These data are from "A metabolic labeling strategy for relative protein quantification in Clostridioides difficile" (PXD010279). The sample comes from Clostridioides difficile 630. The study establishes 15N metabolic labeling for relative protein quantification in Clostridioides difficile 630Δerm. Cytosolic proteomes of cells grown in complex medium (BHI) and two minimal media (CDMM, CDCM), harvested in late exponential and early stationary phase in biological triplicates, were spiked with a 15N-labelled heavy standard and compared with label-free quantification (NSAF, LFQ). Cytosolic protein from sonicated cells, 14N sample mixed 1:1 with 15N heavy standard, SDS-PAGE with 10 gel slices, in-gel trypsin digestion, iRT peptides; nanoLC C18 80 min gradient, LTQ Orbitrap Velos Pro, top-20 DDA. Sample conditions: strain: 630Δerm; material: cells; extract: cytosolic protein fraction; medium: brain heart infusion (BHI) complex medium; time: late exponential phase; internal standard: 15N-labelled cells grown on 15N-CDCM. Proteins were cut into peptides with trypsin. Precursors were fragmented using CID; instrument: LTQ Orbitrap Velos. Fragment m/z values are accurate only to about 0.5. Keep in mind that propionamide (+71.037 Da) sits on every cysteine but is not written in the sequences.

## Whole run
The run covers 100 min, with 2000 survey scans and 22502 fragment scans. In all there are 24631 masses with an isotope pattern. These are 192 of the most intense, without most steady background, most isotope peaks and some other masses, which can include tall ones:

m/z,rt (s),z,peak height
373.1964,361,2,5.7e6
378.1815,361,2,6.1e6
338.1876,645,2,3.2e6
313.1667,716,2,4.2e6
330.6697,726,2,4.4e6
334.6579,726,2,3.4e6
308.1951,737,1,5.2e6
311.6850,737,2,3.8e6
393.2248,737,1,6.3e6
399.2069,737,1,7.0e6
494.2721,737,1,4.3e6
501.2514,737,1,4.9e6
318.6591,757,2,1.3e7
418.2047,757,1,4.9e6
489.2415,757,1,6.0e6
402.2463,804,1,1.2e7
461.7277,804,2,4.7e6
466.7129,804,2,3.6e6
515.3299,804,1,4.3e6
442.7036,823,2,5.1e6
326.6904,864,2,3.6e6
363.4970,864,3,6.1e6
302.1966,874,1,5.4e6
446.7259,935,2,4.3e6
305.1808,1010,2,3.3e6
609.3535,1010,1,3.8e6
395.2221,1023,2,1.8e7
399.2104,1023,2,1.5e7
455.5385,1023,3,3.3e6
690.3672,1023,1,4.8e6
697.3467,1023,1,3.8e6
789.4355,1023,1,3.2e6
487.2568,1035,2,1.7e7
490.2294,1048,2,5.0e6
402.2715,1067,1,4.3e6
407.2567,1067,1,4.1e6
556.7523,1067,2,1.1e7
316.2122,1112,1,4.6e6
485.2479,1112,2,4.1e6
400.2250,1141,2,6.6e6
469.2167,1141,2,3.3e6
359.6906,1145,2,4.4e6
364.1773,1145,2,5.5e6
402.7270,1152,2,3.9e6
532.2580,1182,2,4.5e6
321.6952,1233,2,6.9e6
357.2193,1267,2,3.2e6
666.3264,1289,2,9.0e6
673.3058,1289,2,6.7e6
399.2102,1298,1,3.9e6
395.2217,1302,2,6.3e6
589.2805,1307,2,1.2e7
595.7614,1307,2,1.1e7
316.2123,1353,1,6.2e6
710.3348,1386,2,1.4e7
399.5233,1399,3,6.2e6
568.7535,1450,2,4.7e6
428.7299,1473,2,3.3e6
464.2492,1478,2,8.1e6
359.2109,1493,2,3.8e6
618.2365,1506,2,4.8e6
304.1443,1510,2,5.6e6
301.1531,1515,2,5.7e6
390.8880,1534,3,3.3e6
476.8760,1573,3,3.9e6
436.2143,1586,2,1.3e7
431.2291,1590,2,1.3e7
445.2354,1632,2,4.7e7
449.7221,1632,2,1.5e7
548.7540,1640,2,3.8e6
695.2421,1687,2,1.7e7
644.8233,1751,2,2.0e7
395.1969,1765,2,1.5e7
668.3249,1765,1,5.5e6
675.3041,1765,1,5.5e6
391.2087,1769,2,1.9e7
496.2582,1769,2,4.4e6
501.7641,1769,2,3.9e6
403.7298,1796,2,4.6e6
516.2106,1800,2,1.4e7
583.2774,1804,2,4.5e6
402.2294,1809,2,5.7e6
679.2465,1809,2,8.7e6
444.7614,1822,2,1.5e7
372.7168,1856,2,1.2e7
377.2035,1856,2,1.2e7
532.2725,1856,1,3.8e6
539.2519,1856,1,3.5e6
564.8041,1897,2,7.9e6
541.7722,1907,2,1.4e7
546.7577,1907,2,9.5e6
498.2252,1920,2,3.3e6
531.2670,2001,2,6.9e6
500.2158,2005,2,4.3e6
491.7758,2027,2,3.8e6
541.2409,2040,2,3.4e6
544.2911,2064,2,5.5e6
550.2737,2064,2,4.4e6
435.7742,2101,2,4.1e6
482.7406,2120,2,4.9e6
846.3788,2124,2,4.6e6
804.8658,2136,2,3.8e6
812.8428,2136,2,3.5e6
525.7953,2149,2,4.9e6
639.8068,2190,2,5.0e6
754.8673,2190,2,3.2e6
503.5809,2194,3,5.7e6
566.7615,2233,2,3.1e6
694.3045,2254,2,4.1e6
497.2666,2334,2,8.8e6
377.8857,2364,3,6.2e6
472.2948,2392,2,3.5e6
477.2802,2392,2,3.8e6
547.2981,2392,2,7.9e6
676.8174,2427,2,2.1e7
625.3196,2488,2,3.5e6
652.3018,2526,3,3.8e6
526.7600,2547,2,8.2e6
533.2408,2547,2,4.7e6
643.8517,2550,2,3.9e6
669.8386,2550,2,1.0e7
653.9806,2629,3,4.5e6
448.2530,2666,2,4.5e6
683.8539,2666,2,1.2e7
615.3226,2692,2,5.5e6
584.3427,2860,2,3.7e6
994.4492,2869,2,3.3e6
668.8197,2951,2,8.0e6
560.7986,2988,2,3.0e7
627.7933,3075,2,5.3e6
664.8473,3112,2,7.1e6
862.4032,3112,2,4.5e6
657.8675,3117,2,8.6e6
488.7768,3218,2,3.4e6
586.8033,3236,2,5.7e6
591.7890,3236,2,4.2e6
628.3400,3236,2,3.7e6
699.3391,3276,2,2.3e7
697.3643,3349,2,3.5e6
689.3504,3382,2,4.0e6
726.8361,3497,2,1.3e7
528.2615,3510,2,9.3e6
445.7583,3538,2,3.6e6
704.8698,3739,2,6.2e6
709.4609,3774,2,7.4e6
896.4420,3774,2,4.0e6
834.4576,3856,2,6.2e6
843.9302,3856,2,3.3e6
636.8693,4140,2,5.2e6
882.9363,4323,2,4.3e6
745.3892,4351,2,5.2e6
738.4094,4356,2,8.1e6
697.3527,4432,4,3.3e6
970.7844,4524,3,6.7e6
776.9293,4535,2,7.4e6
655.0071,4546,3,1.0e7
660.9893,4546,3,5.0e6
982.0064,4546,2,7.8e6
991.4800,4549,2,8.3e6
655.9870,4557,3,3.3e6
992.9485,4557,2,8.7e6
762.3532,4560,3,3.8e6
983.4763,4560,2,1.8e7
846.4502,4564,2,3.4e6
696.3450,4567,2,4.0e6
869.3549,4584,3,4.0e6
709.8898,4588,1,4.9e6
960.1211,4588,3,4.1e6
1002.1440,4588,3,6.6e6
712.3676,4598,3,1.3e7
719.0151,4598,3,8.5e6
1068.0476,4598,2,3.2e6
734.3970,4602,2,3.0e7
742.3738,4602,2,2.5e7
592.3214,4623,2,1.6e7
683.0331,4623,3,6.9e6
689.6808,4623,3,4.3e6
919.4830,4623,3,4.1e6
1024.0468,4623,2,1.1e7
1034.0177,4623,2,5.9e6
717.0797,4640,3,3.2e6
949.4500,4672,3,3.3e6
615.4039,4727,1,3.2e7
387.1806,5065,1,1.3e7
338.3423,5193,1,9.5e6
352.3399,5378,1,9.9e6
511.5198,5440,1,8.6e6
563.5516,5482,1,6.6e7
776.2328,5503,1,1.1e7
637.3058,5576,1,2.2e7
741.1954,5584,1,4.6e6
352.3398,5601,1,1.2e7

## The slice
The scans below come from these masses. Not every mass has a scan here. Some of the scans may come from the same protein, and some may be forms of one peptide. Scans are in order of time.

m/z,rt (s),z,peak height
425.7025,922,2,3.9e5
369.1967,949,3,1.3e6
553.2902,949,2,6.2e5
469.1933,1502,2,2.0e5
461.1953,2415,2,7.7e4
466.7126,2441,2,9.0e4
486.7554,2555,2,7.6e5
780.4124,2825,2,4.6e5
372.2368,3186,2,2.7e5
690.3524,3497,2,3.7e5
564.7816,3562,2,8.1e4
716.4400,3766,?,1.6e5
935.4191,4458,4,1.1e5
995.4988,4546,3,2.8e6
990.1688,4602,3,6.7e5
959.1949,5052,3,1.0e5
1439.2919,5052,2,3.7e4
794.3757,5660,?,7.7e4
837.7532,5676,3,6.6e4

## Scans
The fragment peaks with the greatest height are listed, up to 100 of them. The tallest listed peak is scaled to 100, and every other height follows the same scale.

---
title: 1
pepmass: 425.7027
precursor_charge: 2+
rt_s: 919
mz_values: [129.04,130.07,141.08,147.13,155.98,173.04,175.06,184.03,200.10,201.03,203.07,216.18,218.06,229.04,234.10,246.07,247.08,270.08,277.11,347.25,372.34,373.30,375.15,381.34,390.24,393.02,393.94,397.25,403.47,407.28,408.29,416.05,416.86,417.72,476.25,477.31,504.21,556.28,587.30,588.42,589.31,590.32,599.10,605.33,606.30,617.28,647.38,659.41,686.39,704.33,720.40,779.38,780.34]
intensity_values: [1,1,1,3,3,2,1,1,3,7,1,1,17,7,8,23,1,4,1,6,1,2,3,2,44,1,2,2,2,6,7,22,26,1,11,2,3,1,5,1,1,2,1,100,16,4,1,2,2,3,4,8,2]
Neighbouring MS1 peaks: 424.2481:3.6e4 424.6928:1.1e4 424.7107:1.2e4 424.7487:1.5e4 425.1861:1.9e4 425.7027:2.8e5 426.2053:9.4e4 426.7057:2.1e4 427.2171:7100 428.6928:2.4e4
Peak annotations:
605.33 → y(5)+
390.24 → y(6)++
416.86 → prec-H2O++
246.07 → b(2)+
218.06 → a(2)+
606.30 → y(5)+ isotope
476.25 → y(4)+
779.38 → y(6)+
234.10 → y(2)+
229.04 → b(2)-NH3+
587.30 → y(5)-H2O+
617.28 → b(5)+
504.21 → b(4)+
147.13 → y(1)+
375.15 → b(3)+
704.33 → b(6)+
477.31 → y(4)+ isotope
780.34 → y(6)+ isotope
588.42 → y(5)-H2O+ isotope
What it could be: {"ACEELSK": 0.99}
Protein: inorganic diphosphatase (ppaC, Q18D73)

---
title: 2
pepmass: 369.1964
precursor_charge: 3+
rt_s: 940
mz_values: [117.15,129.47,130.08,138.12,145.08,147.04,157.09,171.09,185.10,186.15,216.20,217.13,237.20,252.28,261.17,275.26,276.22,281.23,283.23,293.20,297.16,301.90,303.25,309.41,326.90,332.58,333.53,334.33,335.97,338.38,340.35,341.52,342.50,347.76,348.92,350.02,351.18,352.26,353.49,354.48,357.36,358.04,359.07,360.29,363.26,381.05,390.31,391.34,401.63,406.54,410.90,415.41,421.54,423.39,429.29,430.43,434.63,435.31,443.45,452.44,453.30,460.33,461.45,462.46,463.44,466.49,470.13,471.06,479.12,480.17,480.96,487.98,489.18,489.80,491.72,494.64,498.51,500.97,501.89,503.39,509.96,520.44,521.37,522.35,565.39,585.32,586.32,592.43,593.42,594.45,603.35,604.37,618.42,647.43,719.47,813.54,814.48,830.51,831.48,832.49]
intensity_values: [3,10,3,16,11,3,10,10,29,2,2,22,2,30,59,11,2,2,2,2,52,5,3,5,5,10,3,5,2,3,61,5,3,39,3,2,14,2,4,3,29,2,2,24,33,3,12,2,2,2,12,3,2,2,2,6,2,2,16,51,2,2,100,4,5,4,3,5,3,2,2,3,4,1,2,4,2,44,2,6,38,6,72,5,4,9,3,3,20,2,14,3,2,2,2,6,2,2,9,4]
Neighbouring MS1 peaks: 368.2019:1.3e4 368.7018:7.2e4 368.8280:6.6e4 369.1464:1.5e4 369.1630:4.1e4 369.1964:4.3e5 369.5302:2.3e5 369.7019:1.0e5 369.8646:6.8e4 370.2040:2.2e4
Peak annotations:
461.45 → y(8)++
340.35 → y(9)+++
509.96 → y(9)++
363.26 → prec-H2O+++
252.28 → y(4)++
185.10 → b(2)+
360.29 → y(6)++
138.12 → y(2)++
603.35 → b(6)+
410.90 → y(7)++
390.31 → y(3)+
275.26 → y(2)+
157.09 → a(2)+
831.48 → b(8)+
585.32 → b(6)-H2O+
503.39 → y(4)+
832.49 → b(8)+ isotope
147.04 → y(1)+
604.37 → b(6)+ isotope
586.32 → b(6)-H2O+ isotope
618.42 → y(5)+
391.34 → y(3)+ isotope
What it could be: {"SPTTTDIDKK": 0.99}
Protein: inorganic diphosphatase (ppaC, Q18D73)

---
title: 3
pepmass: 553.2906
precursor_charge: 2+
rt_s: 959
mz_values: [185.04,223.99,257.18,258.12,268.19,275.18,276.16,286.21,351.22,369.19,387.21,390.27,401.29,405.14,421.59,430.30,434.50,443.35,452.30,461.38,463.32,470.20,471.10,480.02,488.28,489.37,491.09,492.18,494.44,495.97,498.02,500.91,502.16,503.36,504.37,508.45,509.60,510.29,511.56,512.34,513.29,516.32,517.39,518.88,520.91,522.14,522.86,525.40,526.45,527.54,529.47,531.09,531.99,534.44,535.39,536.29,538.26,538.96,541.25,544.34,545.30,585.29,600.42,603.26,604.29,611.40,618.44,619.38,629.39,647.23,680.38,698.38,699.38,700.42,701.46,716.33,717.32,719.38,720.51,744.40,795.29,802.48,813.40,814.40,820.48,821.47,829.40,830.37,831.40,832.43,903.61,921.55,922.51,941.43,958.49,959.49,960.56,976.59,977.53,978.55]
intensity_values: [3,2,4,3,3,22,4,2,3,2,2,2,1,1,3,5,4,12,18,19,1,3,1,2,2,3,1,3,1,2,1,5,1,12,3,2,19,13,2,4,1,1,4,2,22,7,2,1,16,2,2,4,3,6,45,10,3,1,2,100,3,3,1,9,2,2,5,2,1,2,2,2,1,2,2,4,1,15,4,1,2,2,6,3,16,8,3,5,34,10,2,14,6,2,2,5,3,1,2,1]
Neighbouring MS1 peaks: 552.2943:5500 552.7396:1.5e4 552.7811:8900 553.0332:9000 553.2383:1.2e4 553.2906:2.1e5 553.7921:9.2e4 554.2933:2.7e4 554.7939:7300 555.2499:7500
Same neutral mass as scan 2, in a different charge state and at about the same time. The peaks in common include that scan's b(2)+, b(6)+, b(8)+, y(2)+, y(3)+, y(4)+, y(5)+ and y(8)++.
Peak annotations:
544.34 → prec-H2O++
831.40 → b(8)+
275.18 → y(2)+
461.38 → y(8)++
452.30 → y(8)-H2O++
820.48 → y(7)+
719.38 → y(6)+
921.55 → y(8)+
503.36 → y(4)+
832.43 → b(8)+ isotope
603.26 → b(6)+
821.47 → y(7)+ isotope
813.40 → b(8)-H2O+
922.51 → y(8)+ isotope
959.49 → b(9)+
618.44 → y(5)+
716.33 → b(7)+
720.51 → y(6)+ isotope
257.18 → y(2)-H2O+
960.56 → b(9)+ isotope
504.37 → y(4)+ isotope
470.20 → b(5)-H2O+
268.19 → b(3)-H2O+
185.04 → b(2)+
585.29 → b(6)-H2O+
814.40 → b(8)-H2O+ isotope
369.19 → b(4)-H2O+
390.27 → y(3)+
698.38 → b(7)-H2O+
701.46 → y(6)-H2O+
619.38 → y(5)+ isotope
604.29 → b(6)+ isotope
471.10 → b(5)-H2O+ isotope
717.32 → b(7)+ isotope
699.38 → b(7)-H2O+ isotope
What it could be: {"SPTTTDIDKK": 0.99}
Protein: inorganic diphosphatase (ppaC, Q18D73)

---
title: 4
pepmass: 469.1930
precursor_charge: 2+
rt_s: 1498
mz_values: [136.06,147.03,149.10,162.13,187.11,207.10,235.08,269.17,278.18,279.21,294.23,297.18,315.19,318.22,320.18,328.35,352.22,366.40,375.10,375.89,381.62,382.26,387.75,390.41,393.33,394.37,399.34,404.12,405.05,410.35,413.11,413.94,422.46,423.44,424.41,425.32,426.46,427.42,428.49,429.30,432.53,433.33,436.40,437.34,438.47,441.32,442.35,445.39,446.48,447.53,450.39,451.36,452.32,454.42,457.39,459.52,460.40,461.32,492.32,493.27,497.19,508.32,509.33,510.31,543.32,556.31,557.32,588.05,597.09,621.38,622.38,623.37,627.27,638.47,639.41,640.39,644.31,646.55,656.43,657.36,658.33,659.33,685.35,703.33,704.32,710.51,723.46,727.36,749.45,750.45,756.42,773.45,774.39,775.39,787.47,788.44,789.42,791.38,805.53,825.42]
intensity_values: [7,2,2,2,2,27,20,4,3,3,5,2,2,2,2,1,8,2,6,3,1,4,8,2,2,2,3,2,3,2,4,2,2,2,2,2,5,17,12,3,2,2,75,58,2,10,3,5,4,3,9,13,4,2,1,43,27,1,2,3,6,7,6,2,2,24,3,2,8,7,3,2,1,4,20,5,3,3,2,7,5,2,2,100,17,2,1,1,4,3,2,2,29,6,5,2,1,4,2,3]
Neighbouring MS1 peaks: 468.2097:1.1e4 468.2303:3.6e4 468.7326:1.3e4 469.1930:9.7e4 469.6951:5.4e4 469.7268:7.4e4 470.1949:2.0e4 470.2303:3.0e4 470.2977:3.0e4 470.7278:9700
Peak annotations:
703.33 → y(5)+
774.39 → y(6)+
207.10 → a(2)+
556.31 → y(4)+
235.08 → b(2)+
704.32 → y(5)+ isotope
441.32 → y(3)+
497.19 → b(4)+
775.39 → y(6)+ isotope
294.23 → y(2)+
382.26 → b(3)+
791.38 → b(6)+
557.32 → y(4)+ isotope
442.35 → y(3)+ isotope
644.31 → b(5)+
756.42 → y(6)-H2O+
What it could be: {"YAM[Oxidation]DM[Oxidation]FK": 0.99}
Protein: inorganic diphosphatase (ppaC, Q18D73)

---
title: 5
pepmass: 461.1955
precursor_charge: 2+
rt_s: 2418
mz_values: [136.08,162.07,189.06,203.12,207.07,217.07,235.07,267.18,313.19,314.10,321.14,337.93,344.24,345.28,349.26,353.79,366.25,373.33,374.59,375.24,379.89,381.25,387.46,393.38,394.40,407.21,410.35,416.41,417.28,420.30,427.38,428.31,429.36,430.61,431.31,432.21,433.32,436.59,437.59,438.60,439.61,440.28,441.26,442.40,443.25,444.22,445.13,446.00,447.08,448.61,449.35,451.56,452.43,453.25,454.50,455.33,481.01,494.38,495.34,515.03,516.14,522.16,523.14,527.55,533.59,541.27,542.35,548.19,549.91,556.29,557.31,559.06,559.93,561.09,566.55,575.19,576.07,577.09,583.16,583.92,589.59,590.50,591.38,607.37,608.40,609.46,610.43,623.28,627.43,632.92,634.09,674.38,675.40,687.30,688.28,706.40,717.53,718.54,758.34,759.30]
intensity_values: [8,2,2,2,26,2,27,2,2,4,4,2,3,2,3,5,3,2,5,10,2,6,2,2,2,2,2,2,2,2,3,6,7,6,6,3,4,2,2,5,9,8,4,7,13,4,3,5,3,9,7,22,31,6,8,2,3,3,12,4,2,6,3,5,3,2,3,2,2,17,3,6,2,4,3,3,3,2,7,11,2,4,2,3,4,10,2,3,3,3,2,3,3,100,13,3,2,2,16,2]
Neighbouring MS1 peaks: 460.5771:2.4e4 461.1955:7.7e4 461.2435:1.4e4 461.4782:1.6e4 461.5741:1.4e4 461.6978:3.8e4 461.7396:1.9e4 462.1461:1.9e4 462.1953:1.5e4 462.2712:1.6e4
Compared with scan 4, the neutral mass is about 16.00 Da lighter. The peaks in common include scan 4's b(2)+ and y(4)+. Shifted by that mass: scan 4's b(3)+ to 366.25, y(5)+ to 687.30, y(6)+ to 758.34.
Peak annotations:
687.30 → y(5)+
452.43 → prec-H2O++
235.07 → b(2)+
207.07 → a(2)+
556.29 → y(4)+
758.34 → y(6)+
688.28 → y(5)+ isotope
557.31 → y(4)+ isotope
366.25 → b(3)+
217.07 → b(2)-H2O+
759.30 → y(6)+ isotope
What it could be: {"YAMDM[Oxidation]FK": 0.95}
Protein: inorganic diphosphatase (ppaC, Q18D73)

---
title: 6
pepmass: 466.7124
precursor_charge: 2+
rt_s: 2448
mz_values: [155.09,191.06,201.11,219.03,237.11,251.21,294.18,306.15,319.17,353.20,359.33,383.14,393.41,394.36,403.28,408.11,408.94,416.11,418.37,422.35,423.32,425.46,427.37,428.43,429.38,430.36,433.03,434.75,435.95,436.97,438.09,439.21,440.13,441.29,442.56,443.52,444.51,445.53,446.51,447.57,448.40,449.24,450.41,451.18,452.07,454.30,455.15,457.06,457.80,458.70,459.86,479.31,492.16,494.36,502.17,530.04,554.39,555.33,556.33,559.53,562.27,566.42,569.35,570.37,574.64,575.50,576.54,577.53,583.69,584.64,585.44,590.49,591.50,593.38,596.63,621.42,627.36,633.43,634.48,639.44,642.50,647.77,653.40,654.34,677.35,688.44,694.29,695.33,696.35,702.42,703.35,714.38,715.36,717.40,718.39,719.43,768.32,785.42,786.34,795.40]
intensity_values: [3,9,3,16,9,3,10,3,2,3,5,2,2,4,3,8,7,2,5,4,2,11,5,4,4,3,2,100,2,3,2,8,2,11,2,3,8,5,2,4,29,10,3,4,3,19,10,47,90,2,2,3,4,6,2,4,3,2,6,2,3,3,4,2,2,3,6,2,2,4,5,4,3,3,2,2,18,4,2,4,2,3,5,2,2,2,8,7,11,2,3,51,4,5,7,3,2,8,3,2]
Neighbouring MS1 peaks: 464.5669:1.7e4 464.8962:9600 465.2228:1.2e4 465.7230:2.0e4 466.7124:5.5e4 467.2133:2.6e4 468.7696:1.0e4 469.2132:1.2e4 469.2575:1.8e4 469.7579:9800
Peak annotations:
457.80 → prec-H2O++
714.38 → y(6)+
627.36 → y(5)+
219.03 → b(2)+
441.29 → y(3)+
696.35 → y(6)-H2O+
294.18 → y(2)+
191.06 → a(2)+
785.42 → y(7)+
556.33 → y(4)+
492.16 → b(5)+
715.36 → y(6)+ isotope
306.15 → b(3)+
201.11 → b(2)-H2O+
What it could be: {"M[Oxidation]ASADFFK": 0.99}
Protein: Peptidase, M20D family (CD630_10860, Q18AU1)

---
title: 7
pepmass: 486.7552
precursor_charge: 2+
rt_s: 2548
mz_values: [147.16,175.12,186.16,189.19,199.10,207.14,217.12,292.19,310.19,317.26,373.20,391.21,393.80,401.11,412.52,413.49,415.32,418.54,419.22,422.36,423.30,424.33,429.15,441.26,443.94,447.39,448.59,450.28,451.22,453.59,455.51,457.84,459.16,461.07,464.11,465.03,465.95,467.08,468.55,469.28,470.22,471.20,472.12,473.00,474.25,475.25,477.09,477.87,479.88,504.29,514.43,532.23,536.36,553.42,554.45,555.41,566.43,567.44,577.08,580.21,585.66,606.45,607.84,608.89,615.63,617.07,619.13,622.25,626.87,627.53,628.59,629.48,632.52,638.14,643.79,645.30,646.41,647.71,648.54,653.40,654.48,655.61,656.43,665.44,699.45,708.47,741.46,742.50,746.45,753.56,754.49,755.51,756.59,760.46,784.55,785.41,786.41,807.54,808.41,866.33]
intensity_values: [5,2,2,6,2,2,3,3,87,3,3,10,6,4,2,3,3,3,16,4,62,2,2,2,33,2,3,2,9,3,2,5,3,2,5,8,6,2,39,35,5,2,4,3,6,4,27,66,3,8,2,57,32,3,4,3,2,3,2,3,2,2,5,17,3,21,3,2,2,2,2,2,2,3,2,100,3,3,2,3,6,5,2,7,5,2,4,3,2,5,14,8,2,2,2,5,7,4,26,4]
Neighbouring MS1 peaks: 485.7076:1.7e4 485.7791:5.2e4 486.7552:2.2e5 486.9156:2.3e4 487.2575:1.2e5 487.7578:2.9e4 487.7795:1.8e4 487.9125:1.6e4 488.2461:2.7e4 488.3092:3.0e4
Peak annotations:
645.30 → b(6)-H2O+
310.19 → y(2)+
477.87 → prec-H2O++
423.30 → y(3)+
532.23 → b(5)-H2O+
536.36 → y(4)+
808.41 → b(7)-H2O+
419.22 → b(4)-H2O+
786.41 → y(6)+
699.45 → y(5)+
147.16 → y(1)+
646.41 → b(6)-H2O+ isotope
424.33 → y(3)+ isotope
What it could be: {"EGSYLIYK": 0.99}
Protein: inorganic diphosphatase (ppaC, Q18D73)

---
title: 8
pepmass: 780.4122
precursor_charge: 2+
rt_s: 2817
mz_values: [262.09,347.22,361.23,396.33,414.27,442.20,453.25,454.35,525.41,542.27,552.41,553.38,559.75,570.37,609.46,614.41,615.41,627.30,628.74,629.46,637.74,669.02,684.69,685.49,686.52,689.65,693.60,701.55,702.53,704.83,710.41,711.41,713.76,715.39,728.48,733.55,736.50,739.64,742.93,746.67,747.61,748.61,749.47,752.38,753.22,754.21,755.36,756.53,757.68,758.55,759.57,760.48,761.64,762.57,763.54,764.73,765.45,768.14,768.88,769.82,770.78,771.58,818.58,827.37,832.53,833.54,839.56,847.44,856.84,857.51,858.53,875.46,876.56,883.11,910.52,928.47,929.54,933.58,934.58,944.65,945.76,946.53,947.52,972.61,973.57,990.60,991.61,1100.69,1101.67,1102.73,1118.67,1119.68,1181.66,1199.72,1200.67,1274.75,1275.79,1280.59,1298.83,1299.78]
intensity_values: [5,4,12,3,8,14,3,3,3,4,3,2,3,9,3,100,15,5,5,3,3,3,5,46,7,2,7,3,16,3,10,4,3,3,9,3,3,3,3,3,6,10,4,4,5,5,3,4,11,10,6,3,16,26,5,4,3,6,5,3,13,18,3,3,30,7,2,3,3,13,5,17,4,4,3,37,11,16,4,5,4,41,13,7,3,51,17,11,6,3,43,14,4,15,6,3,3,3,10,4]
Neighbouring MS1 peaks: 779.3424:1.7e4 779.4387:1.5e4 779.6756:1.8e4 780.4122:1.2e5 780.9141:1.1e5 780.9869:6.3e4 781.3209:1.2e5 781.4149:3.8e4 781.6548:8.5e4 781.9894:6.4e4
Peak annotations:
614.41 → y(6)+
990.60 → y(10)+
685.49 → y(7)+
1118.67 → y(11)+
946.53 → b(10)+
928.47 → b(10)-H2O+
832.53 → y(8)+
771.58 → prec-H2O++
875.46 → b(9)+
991.61 → y(10)+ isotope
702.53 → y(14)++
933.58 → y(9)+
615.41 → y(6)+ isotope
1199.72 → b(13)+ or y(12)-H2O+
442.20 → b(5)+
1119.68 → y(11)+ isotope
857.51 → b(9)-H2O+
947.52 → b(10)+ isotope
361.23 → y(3)+
1100.69 → b(12)+ or y(11)-H2O+
1298.83 → b(14)+
710.41 → b(8)-H2O+
570.37 → b(6)+
728.48 → b(8)+
414.27 → a(5)+
833.54 → y(8)+ isotope
972.61 → y(10)-H2O+
686.52 → y(7)+ isotope
627.30 → b(7)+
542.27 → a(6)+
876.56 → b(9)+ isotope
1181.66 → b(13)-H2O+
934.58 → y(9)+ isotope
1299.78 → b(14)+ isotope
1274.75 → y(13)+
552.41 → b(6)-H2O+
1275.79 → y(13)+ isotope
What it could be: {"GVEGVQGTFAPGVVSR": 0.99}
Protein: inorganic diphosphatase (ppaC, Q18D73)

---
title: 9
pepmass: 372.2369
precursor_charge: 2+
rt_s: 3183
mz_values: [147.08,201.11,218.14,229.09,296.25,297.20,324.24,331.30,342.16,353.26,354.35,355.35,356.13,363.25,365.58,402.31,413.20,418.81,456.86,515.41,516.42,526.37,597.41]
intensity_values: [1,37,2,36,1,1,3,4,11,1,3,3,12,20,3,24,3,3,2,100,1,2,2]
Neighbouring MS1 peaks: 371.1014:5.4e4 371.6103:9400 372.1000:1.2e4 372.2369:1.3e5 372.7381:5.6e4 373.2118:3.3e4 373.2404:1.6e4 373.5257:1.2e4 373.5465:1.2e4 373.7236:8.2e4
Peak annotations:
515.41 → y(5)+
201.11 → a(2)+
229.09 → b(2)+
402.31 → y(4)+
363.25 → prec-H2O++
342.16 → b(3)+
331.30 → y(3)+
413.20 → b(4)+
324.24 → b(3)-H2O+
218.14 → y(2)+
526.37 → b(5)+
597.41 → b(6)+
516.42 → y(5)+ isotope
147.08 → y(1)+
What it could be: {"DLLALAK": 0.80, "VEIALAK": 0.20}
More than one sequence is compatible with the scan.
Protein: inorganic diphosphatase (ppaC, Q18D73), if the peptide is right

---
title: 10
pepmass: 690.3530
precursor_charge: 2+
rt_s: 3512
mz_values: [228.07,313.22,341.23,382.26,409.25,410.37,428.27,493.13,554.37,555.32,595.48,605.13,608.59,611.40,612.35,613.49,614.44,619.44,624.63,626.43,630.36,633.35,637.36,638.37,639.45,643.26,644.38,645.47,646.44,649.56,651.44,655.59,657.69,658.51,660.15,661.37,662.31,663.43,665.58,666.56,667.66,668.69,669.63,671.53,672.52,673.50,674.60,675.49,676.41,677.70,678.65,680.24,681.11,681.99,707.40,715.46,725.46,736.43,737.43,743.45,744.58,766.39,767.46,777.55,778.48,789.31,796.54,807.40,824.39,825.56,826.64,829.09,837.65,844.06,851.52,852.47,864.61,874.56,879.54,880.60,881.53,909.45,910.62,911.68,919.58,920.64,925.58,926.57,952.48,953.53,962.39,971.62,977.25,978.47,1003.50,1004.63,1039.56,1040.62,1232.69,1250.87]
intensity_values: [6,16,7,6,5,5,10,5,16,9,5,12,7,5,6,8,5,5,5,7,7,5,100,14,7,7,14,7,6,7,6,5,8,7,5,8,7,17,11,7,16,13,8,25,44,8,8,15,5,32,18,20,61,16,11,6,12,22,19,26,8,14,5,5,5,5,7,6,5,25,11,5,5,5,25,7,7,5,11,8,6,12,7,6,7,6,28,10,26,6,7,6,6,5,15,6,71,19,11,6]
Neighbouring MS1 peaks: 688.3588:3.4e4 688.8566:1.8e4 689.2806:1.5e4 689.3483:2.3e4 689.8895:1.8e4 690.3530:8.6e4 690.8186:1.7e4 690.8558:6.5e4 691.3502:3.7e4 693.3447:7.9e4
Peak annotations:
637.36 → y(5)+
1039.56 → y(9)+
681.11 → prec-H2O++
743.45 → b(8)+
952.48 → y(8)+
851.52 → y(7)+
736.43 → y(6)+
1040.62 → y(9)+ isotope
313.22 → a(4)+
638.37 → y(5)+ isotope
644.38 → b(7)+
725.46 → b(8)-H2O+
428.27 → b(5)+
744.58 → b(8)+ isotope
341.23 → b(4)+
852.47 → y(7)+ isotope
626.43 → b(7)-H2O+
645.47 → b(7)+ isotope
971.62 → b(10)+
715.46 → a(8)+
619.44 → y(5)-H2O+
410.37 → b(5)-H2O+
409.25 → y(3)+
What it could be: {"LGGISTDVPMSFR": 0.99}
Protein: inorganic diphosphatase (ppaC, Q18D73)

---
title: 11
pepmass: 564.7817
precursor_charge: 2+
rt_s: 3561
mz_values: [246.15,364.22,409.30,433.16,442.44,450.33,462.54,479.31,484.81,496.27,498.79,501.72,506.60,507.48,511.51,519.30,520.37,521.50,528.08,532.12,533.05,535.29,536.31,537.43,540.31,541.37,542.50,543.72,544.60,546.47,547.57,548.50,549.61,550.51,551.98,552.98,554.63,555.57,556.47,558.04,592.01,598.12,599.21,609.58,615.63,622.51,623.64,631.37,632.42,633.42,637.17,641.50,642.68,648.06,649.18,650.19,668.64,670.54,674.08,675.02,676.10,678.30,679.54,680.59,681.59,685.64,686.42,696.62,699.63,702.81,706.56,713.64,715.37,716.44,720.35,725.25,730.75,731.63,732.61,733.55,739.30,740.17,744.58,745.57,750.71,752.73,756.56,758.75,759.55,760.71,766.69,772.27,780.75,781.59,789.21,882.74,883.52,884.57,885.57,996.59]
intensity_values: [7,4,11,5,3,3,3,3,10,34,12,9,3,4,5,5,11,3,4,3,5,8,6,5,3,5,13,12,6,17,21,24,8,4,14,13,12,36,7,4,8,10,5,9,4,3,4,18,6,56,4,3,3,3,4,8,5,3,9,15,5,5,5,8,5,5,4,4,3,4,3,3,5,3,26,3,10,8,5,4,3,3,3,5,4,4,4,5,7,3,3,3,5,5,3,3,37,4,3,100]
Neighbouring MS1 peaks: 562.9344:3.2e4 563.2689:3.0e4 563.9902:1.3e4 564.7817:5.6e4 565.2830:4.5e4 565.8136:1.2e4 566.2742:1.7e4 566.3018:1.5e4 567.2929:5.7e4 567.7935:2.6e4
Peak annotations:
996.59 → b(8)+
633.42 → b(5)+
883.52 → b(7)+
555.57 → prec-H2O++
496.27 → y(4)+
720.35 → b(6)+
498.79 → b(8)++
520.37 → b(4)+
409.30 → y(3)+
246.15 → y(2)+
756.56 → y(6)+
884.57 → b(7)+ isotope
521.50 → b(4)+ isotope
479.31 → y(4)-NH3+
What it could be: {"KDEFLSYIN": 0.99}
Protein: inorganic diphosphatase (ppaC, Q18D73)

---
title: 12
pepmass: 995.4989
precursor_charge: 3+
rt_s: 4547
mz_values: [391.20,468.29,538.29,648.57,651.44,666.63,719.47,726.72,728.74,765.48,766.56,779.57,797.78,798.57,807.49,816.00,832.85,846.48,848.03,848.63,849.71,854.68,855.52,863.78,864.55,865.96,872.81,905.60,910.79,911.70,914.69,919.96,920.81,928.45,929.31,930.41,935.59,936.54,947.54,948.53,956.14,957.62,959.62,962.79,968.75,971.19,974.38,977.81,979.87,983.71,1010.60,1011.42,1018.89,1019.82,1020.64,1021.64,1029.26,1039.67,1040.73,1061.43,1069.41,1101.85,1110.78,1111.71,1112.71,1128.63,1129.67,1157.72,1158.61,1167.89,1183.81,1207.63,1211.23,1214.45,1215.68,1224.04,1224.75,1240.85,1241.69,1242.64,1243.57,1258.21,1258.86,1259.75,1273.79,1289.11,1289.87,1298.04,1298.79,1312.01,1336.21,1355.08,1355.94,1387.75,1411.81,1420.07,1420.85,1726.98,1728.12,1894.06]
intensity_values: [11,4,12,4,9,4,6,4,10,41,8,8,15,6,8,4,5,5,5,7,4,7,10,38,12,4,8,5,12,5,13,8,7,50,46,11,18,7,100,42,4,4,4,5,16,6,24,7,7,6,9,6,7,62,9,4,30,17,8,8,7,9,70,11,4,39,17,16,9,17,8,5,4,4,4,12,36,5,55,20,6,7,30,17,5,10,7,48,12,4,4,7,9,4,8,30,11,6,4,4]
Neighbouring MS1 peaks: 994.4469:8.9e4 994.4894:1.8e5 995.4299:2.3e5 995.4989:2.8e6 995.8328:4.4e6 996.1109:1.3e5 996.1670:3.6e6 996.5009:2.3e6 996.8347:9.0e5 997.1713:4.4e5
Peak annotations:
947.54 → b(8)+
1110.78 → b(20)++
1019.82 → y(18)++
1241.69 → y(10)+
928.45 → y(7)+
1298.04 → b(23)++
948.53 → b(8)+ isotope
765.48 → y(6)+
1128.63 → y(9)+
863.78 → y(15)++ or b(16)-H2O++
1258.86 → b(11)+
1029.26 → b(19)++
1420.07 → b(25)++
1242.64 → y(10)+ isotope
1259.75 → b(11)+ isotope
1129.67 → y(9)+ isotope
1167.89 → b(21)++
1157.72 → b(10)+
914.69 → y(16)++
1224.04 → b(22)++
538.29 → y(4)+
391.20 → y(3)+
1289.11 → b(23)-H2O++ or b(23)-NH3++
1101.85 → b(20)-H2O++
651.44 → y(5)+
1158.61 → b(10)+ isotope
1010.60 → y(18)-H2O++
766.56 → y(6)+ isotope
872.81 → b(16)++
848.63 → b(7)+
971.19 → y(17)++
1726.98 → y(15)+
905.60 → y(16)-H2O++
1728.12 → y(15)+ isotope
849.71 → b(7)+ isotope
What it could be: {"DLNYDKVVPLTPTSSILEAYNLM[Oxidation]DEK": 0.99}
Protein: inorganic diphosphatase (ppaC, Q18D73)

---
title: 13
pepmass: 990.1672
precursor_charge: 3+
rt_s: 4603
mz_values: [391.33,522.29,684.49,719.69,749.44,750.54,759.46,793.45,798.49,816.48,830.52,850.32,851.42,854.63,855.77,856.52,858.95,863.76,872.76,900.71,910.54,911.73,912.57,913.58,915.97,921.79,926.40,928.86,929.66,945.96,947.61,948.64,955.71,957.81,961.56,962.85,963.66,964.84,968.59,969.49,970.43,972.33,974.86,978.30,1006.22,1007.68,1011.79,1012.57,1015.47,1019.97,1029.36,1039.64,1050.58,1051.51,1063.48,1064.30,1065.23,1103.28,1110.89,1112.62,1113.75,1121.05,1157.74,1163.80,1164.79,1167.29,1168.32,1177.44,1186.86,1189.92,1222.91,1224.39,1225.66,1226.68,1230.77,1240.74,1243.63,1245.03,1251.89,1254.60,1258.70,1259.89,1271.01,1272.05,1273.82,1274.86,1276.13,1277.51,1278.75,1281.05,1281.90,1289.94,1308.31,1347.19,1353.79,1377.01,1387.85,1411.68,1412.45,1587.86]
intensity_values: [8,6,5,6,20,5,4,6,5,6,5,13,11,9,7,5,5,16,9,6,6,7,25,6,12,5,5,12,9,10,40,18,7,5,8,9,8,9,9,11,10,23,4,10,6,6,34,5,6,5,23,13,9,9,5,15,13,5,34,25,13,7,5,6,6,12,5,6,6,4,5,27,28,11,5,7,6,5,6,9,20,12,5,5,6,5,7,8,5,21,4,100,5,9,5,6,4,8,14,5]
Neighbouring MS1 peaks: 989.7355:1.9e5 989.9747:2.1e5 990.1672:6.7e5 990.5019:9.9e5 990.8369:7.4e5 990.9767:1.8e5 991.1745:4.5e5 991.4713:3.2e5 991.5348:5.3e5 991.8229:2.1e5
Against scan 12, this peptide measures about 16.00 Da lighter. Shared peaks include scan 12's b(8)+, b(10)+, b(11)+, b(16)++, b(19)++, b(22)++ and y(3)+. Moved by the same mass, divided by the ion's charge: scan 12's b(23)++ to 1289.94, b(25)++ to 1411.68, y(4)+ to 522.29, y(7)+ to 912.57, y(9)+ to 1112.62.
Peak annotations:
1289.94 → b(23)++
947.61 → b(8)+
1011.79 → y(18)++
1110.89 → y(20)++ or b(20)++
1225.66 → y(10)+
1224.39 → b(22)++
1112.62 → y(9)+
912.57 → y(7)+
1029.36 → b(19)++
749.44 → y(6)+ or b(6)+
1258.70 → b(11)+
948.64 → b(8)+ isotope
863.76 → b(16)-H2O++
1113.75 → y(9)+ isotope
1259.89 → b(11)+ isotope
1226.68 → y(10)+ isotope
1347.19 → b(24)++
872.76 → b(16)++
1411.68 → b(25)++
391.33 → y(3)+
1240.74 → b(11)-H2O+
913.58 → y(7)+ isotope
522.29 → y(4)+
1157.74 → b(10)+
1230.77 → a(11)+
830.52 → b(7)-H2O+
What it could be: {"DLNYDKVVPLTPTSSILEAYNLMDEK": 0.99}
Protein: inorganic diphosphatase (ppaC, Q18D73)

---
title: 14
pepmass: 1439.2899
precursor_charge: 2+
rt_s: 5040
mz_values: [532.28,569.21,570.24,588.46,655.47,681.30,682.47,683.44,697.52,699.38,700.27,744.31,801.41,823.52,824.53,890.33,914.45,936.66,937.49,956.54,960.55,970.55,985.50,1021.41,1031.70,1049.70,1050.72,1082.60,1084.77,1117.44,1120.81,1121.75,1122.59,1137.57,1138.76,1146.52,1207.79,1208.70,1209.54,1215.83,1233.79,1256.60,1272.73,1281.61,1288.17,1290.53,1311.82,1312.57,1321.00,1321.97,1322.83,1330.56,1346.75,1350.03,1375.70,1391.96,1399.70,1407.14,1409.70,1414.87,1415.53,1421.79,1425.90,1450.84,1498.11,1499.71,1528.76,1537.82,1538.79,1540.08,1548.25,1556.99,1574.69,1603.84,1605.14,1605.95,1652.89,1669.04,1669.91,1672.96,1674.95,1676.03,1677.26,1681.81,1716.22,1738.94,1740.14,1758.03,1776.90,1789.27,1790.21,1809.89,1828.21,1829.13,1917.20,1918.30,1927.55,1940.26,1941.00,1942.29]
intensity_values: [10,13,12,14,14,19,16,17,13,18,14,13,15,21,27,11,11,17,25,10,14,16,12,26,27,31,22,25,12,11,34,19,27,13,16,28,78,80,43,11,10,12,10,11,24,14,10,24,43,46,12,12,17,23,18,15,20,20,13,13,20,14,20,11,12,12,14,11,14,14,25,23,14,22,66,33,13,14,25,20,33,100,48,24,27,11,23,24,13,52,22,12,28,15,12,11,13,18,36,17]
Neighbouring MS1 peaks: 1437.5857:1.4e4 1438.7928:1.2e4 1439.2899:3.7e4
Peak annotations:
1207.79 → y(11)+
1321.00 → y(12)+
1941.00 → b(18)+
1120.81 → y(10)+
1674.95 → y(16)+
1049.70 → y(9)+
1828.21 → b(17)+
1031.70 → y(9)-H2O+ or y(19)-H2O++
1669.91 → b(15)+
1312.57 → b(12)-H2O+
1556.99 → b(14)+
1050.72 → y(9)+ isotope
823.52 → y(7)+
1121.75 → y(10)+ isotope
683.44 → b(6)-NH3+
936.66 → y(8)+
1829.13 → b(17)+ isotope
960.55 → b(8)+
1538.79 → b(14)-H2O+
1652.89 → b(15)-NH3+
569.21 → b(5)-H2O+
1330.56 → b(12)+
1917.20 → y(18)+
1256.60 → b(11)-NH3+
1918.30 → y(18)+ isotope
1738.94 → b(16)-H2O+
What it could be: {"ENN[Deamidated]VEIPYEIAGLLLSAILSDTLLFK isolated at M+1": 0.50, "EN[Deamidated]NVEIPYEIAGLLLSAILSDTLLFK isolated at M+1": 0.40}
Protein: inorganic diphosphatase (ppaC, Q18D73)

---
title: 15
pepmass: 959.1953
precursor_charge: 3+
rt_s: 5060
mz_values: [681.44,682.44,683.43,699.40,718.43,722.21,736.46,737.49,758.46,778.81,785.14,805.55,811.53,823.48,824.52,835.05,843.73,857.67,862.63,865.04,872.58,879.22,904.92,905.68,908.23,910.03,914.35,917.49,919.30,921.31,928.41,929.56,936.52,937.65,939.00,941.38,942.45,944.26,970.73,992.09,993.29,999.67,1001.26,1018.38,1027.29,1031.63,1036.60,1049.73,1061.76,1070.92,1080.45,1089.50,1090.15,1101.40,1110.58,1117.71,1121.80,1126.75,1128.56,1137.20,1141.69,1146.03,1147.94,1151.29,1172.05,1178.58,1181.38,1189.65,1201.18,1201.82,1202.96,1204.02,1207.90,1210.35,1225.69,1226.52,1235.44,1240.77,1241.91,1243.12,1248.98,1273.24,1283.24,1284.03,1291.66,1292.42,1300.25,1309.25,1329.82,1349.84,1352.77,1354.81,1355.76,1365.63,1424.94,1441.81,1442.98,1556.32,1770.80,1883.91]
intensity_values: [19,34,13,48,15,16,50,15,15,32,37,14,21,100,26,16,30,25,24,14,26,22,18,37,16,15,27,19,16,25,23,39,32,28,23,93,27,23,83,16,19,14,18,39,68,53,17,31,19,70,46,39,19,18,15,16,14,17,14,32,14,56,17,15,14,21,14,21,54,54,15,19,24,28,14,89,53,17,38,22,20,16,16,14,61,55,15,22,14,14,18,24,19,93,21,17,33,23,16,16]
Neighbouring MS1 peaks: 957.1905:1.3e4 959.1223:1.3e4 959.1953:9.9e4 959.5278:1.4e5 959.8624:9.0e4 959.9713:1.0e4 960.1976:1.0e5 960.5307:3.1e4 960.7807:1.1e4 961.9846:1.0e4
Peak annotations:
823.48 → y(7)+
1365.63 → b(25)++
970.73 → b(18)++
1070.92 → b(20)++
1027.29 → b(19)++
1291.66 → b(24)++
1146.03 → y(21)++
1235.44 → b(23)++
736.46 → y(6)+
699.40 → b(6)+
1089.50 → y(20)++
1018.38 → b(19)-H2O++
936.52 → y(8)+
778.81 → b(14)++
1049.73 → y(9)+
1210.35 → y(22)++
914.35 → b(17)++
824.52 → y(7)+ isotope
1207.90 → y(11)+
1178.58 → b(22)++
1189.65 → y(11)-H2O+
1061.76 → b(20)-H2O++
681.44 → b(6)-H2O+
835.05 → b(15)++
722.21 → b(13)++
718.43 → y(6)-H2O+
737.49 → y(6)+ isotope
1329.82 → b(12)+
805.55 → y(7)-H2O+
What it could be: {"ENNVEIPYEIAGLLLSAILSDTLLFK": 0.90}
Protein: inorganic diphosphatase (ppaC, Q18D73)

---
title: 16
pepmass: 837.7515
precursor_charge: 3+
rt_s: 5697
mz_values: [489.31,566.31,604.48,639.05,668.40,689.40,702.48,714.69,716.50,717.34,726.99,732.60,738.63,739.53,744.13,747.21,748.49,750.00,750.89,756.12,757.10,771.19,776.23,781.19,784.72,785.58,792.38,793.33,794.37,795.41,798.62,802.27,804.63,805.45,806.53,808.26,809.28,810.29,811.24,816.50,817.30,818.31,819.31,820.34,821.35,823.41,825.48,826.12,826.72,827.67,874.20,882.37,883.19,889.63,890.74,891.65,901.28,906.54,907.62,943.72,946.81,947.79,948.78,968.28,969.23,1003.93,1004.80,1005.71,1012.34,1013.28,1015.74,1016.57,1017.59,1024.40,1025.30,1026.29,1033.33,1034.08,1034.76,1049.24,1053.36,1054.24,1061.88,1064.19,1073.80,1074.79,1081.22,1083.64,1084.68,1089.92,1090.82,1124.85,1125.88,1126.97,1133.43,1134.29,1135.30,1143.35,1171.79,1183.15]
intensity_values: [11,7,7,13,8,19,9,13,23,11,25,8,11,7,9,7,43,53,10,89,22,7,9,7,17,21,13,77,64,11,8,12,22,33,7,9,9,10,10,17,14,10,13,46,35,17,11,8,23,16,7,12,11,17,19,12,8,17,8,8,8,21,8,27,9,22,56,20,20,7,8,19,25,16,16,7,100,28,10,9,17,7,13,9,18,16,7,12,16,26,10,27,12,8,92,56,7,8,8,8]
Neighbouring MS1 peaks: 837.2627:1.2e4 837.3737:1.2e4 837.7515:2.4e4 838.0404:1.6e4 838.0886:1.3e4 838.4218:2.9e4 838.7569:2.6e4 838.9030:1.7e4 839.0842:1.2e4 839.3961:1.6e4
Peak annotations:
1033.33 → y(18)++
1133.43 → y(20)++
756.12 → y(20)+++
1004.80 → y(17)++
947.79 → y(16)++
890.74 → b(16)++ or y(15)++
906.54 → y(8)+
639.05 → y(11)++
819.31 → y(7)+
489.31 → y(4)+
907.62 → y(8)+ isotope
747.21 → b(13)++
What it could be: {"VFSIGNIQNFDKEISSKDEGQR": 0.99}
Protein: Oxidoreductase (CD630_16230, Q186H7)

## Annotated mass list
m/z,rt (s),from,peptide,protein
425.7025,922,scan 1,ACEELSK,ppaC
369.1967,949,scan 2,SPTTTDIDKK,ppaC
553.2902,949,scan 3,SPTTTDIDKK,ppaC
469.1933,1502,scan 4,YAM[Oxidation]DM[Oxidation]FK,ppaC
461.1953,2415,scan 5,YAMDM[Oxidation]FK,ppaC
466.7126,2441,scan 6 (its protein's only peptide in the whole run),M[Oxidation]ASADFFK,"Peptidase, M20D family (Q18AU1) (rests on one peptide)"
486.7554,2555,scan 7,EGSYLIYK,ppaC
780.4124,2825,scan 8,GVEGVQGTFAPGVVSR,ppaC
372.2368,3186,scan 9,DLLALAK (uncertain),"ppaC, if the peptide is right"
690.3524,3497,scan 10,LGGISTDVPMSFR,ppaC
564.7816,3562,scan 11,KDEFLSYIN,ppaC
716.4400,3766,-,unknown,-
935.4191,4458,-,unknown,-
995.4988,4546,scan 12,DLNYDKVVPLTPTSSILEAYNLM[Oxidation]DEK,ppaC
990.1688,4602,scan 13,DLNYDKVVPLTPTSSILEAYNLMDEK,ppaC
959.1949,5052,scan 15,ENNVEIPYEIAGLLLSAILSDTLLFK,ppaC
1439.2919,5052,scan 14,ENN[Deamidated]VEIPYEIAGLLLSAILSDTLLFK isolated at M+1 (uncertain),ppaC
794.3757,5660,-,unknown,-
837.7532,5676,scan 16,VFSIGNIQNFDKEISSKDEGQR,Oxidoreductase (Q186H7)

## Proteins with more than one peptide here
- Scans 1, 2, 3, 4, 5, 7, 8, 10, 11, 12, 13, 14 and 15: 9 peptides of inorganic diphosphatase (ppaC, Q18D73). These scans cover residues 69-94, 327-339, 356-398, 407-413, 458-466, 483-490 and 501-516 of its 532 residues. Scan 9 may belong here too.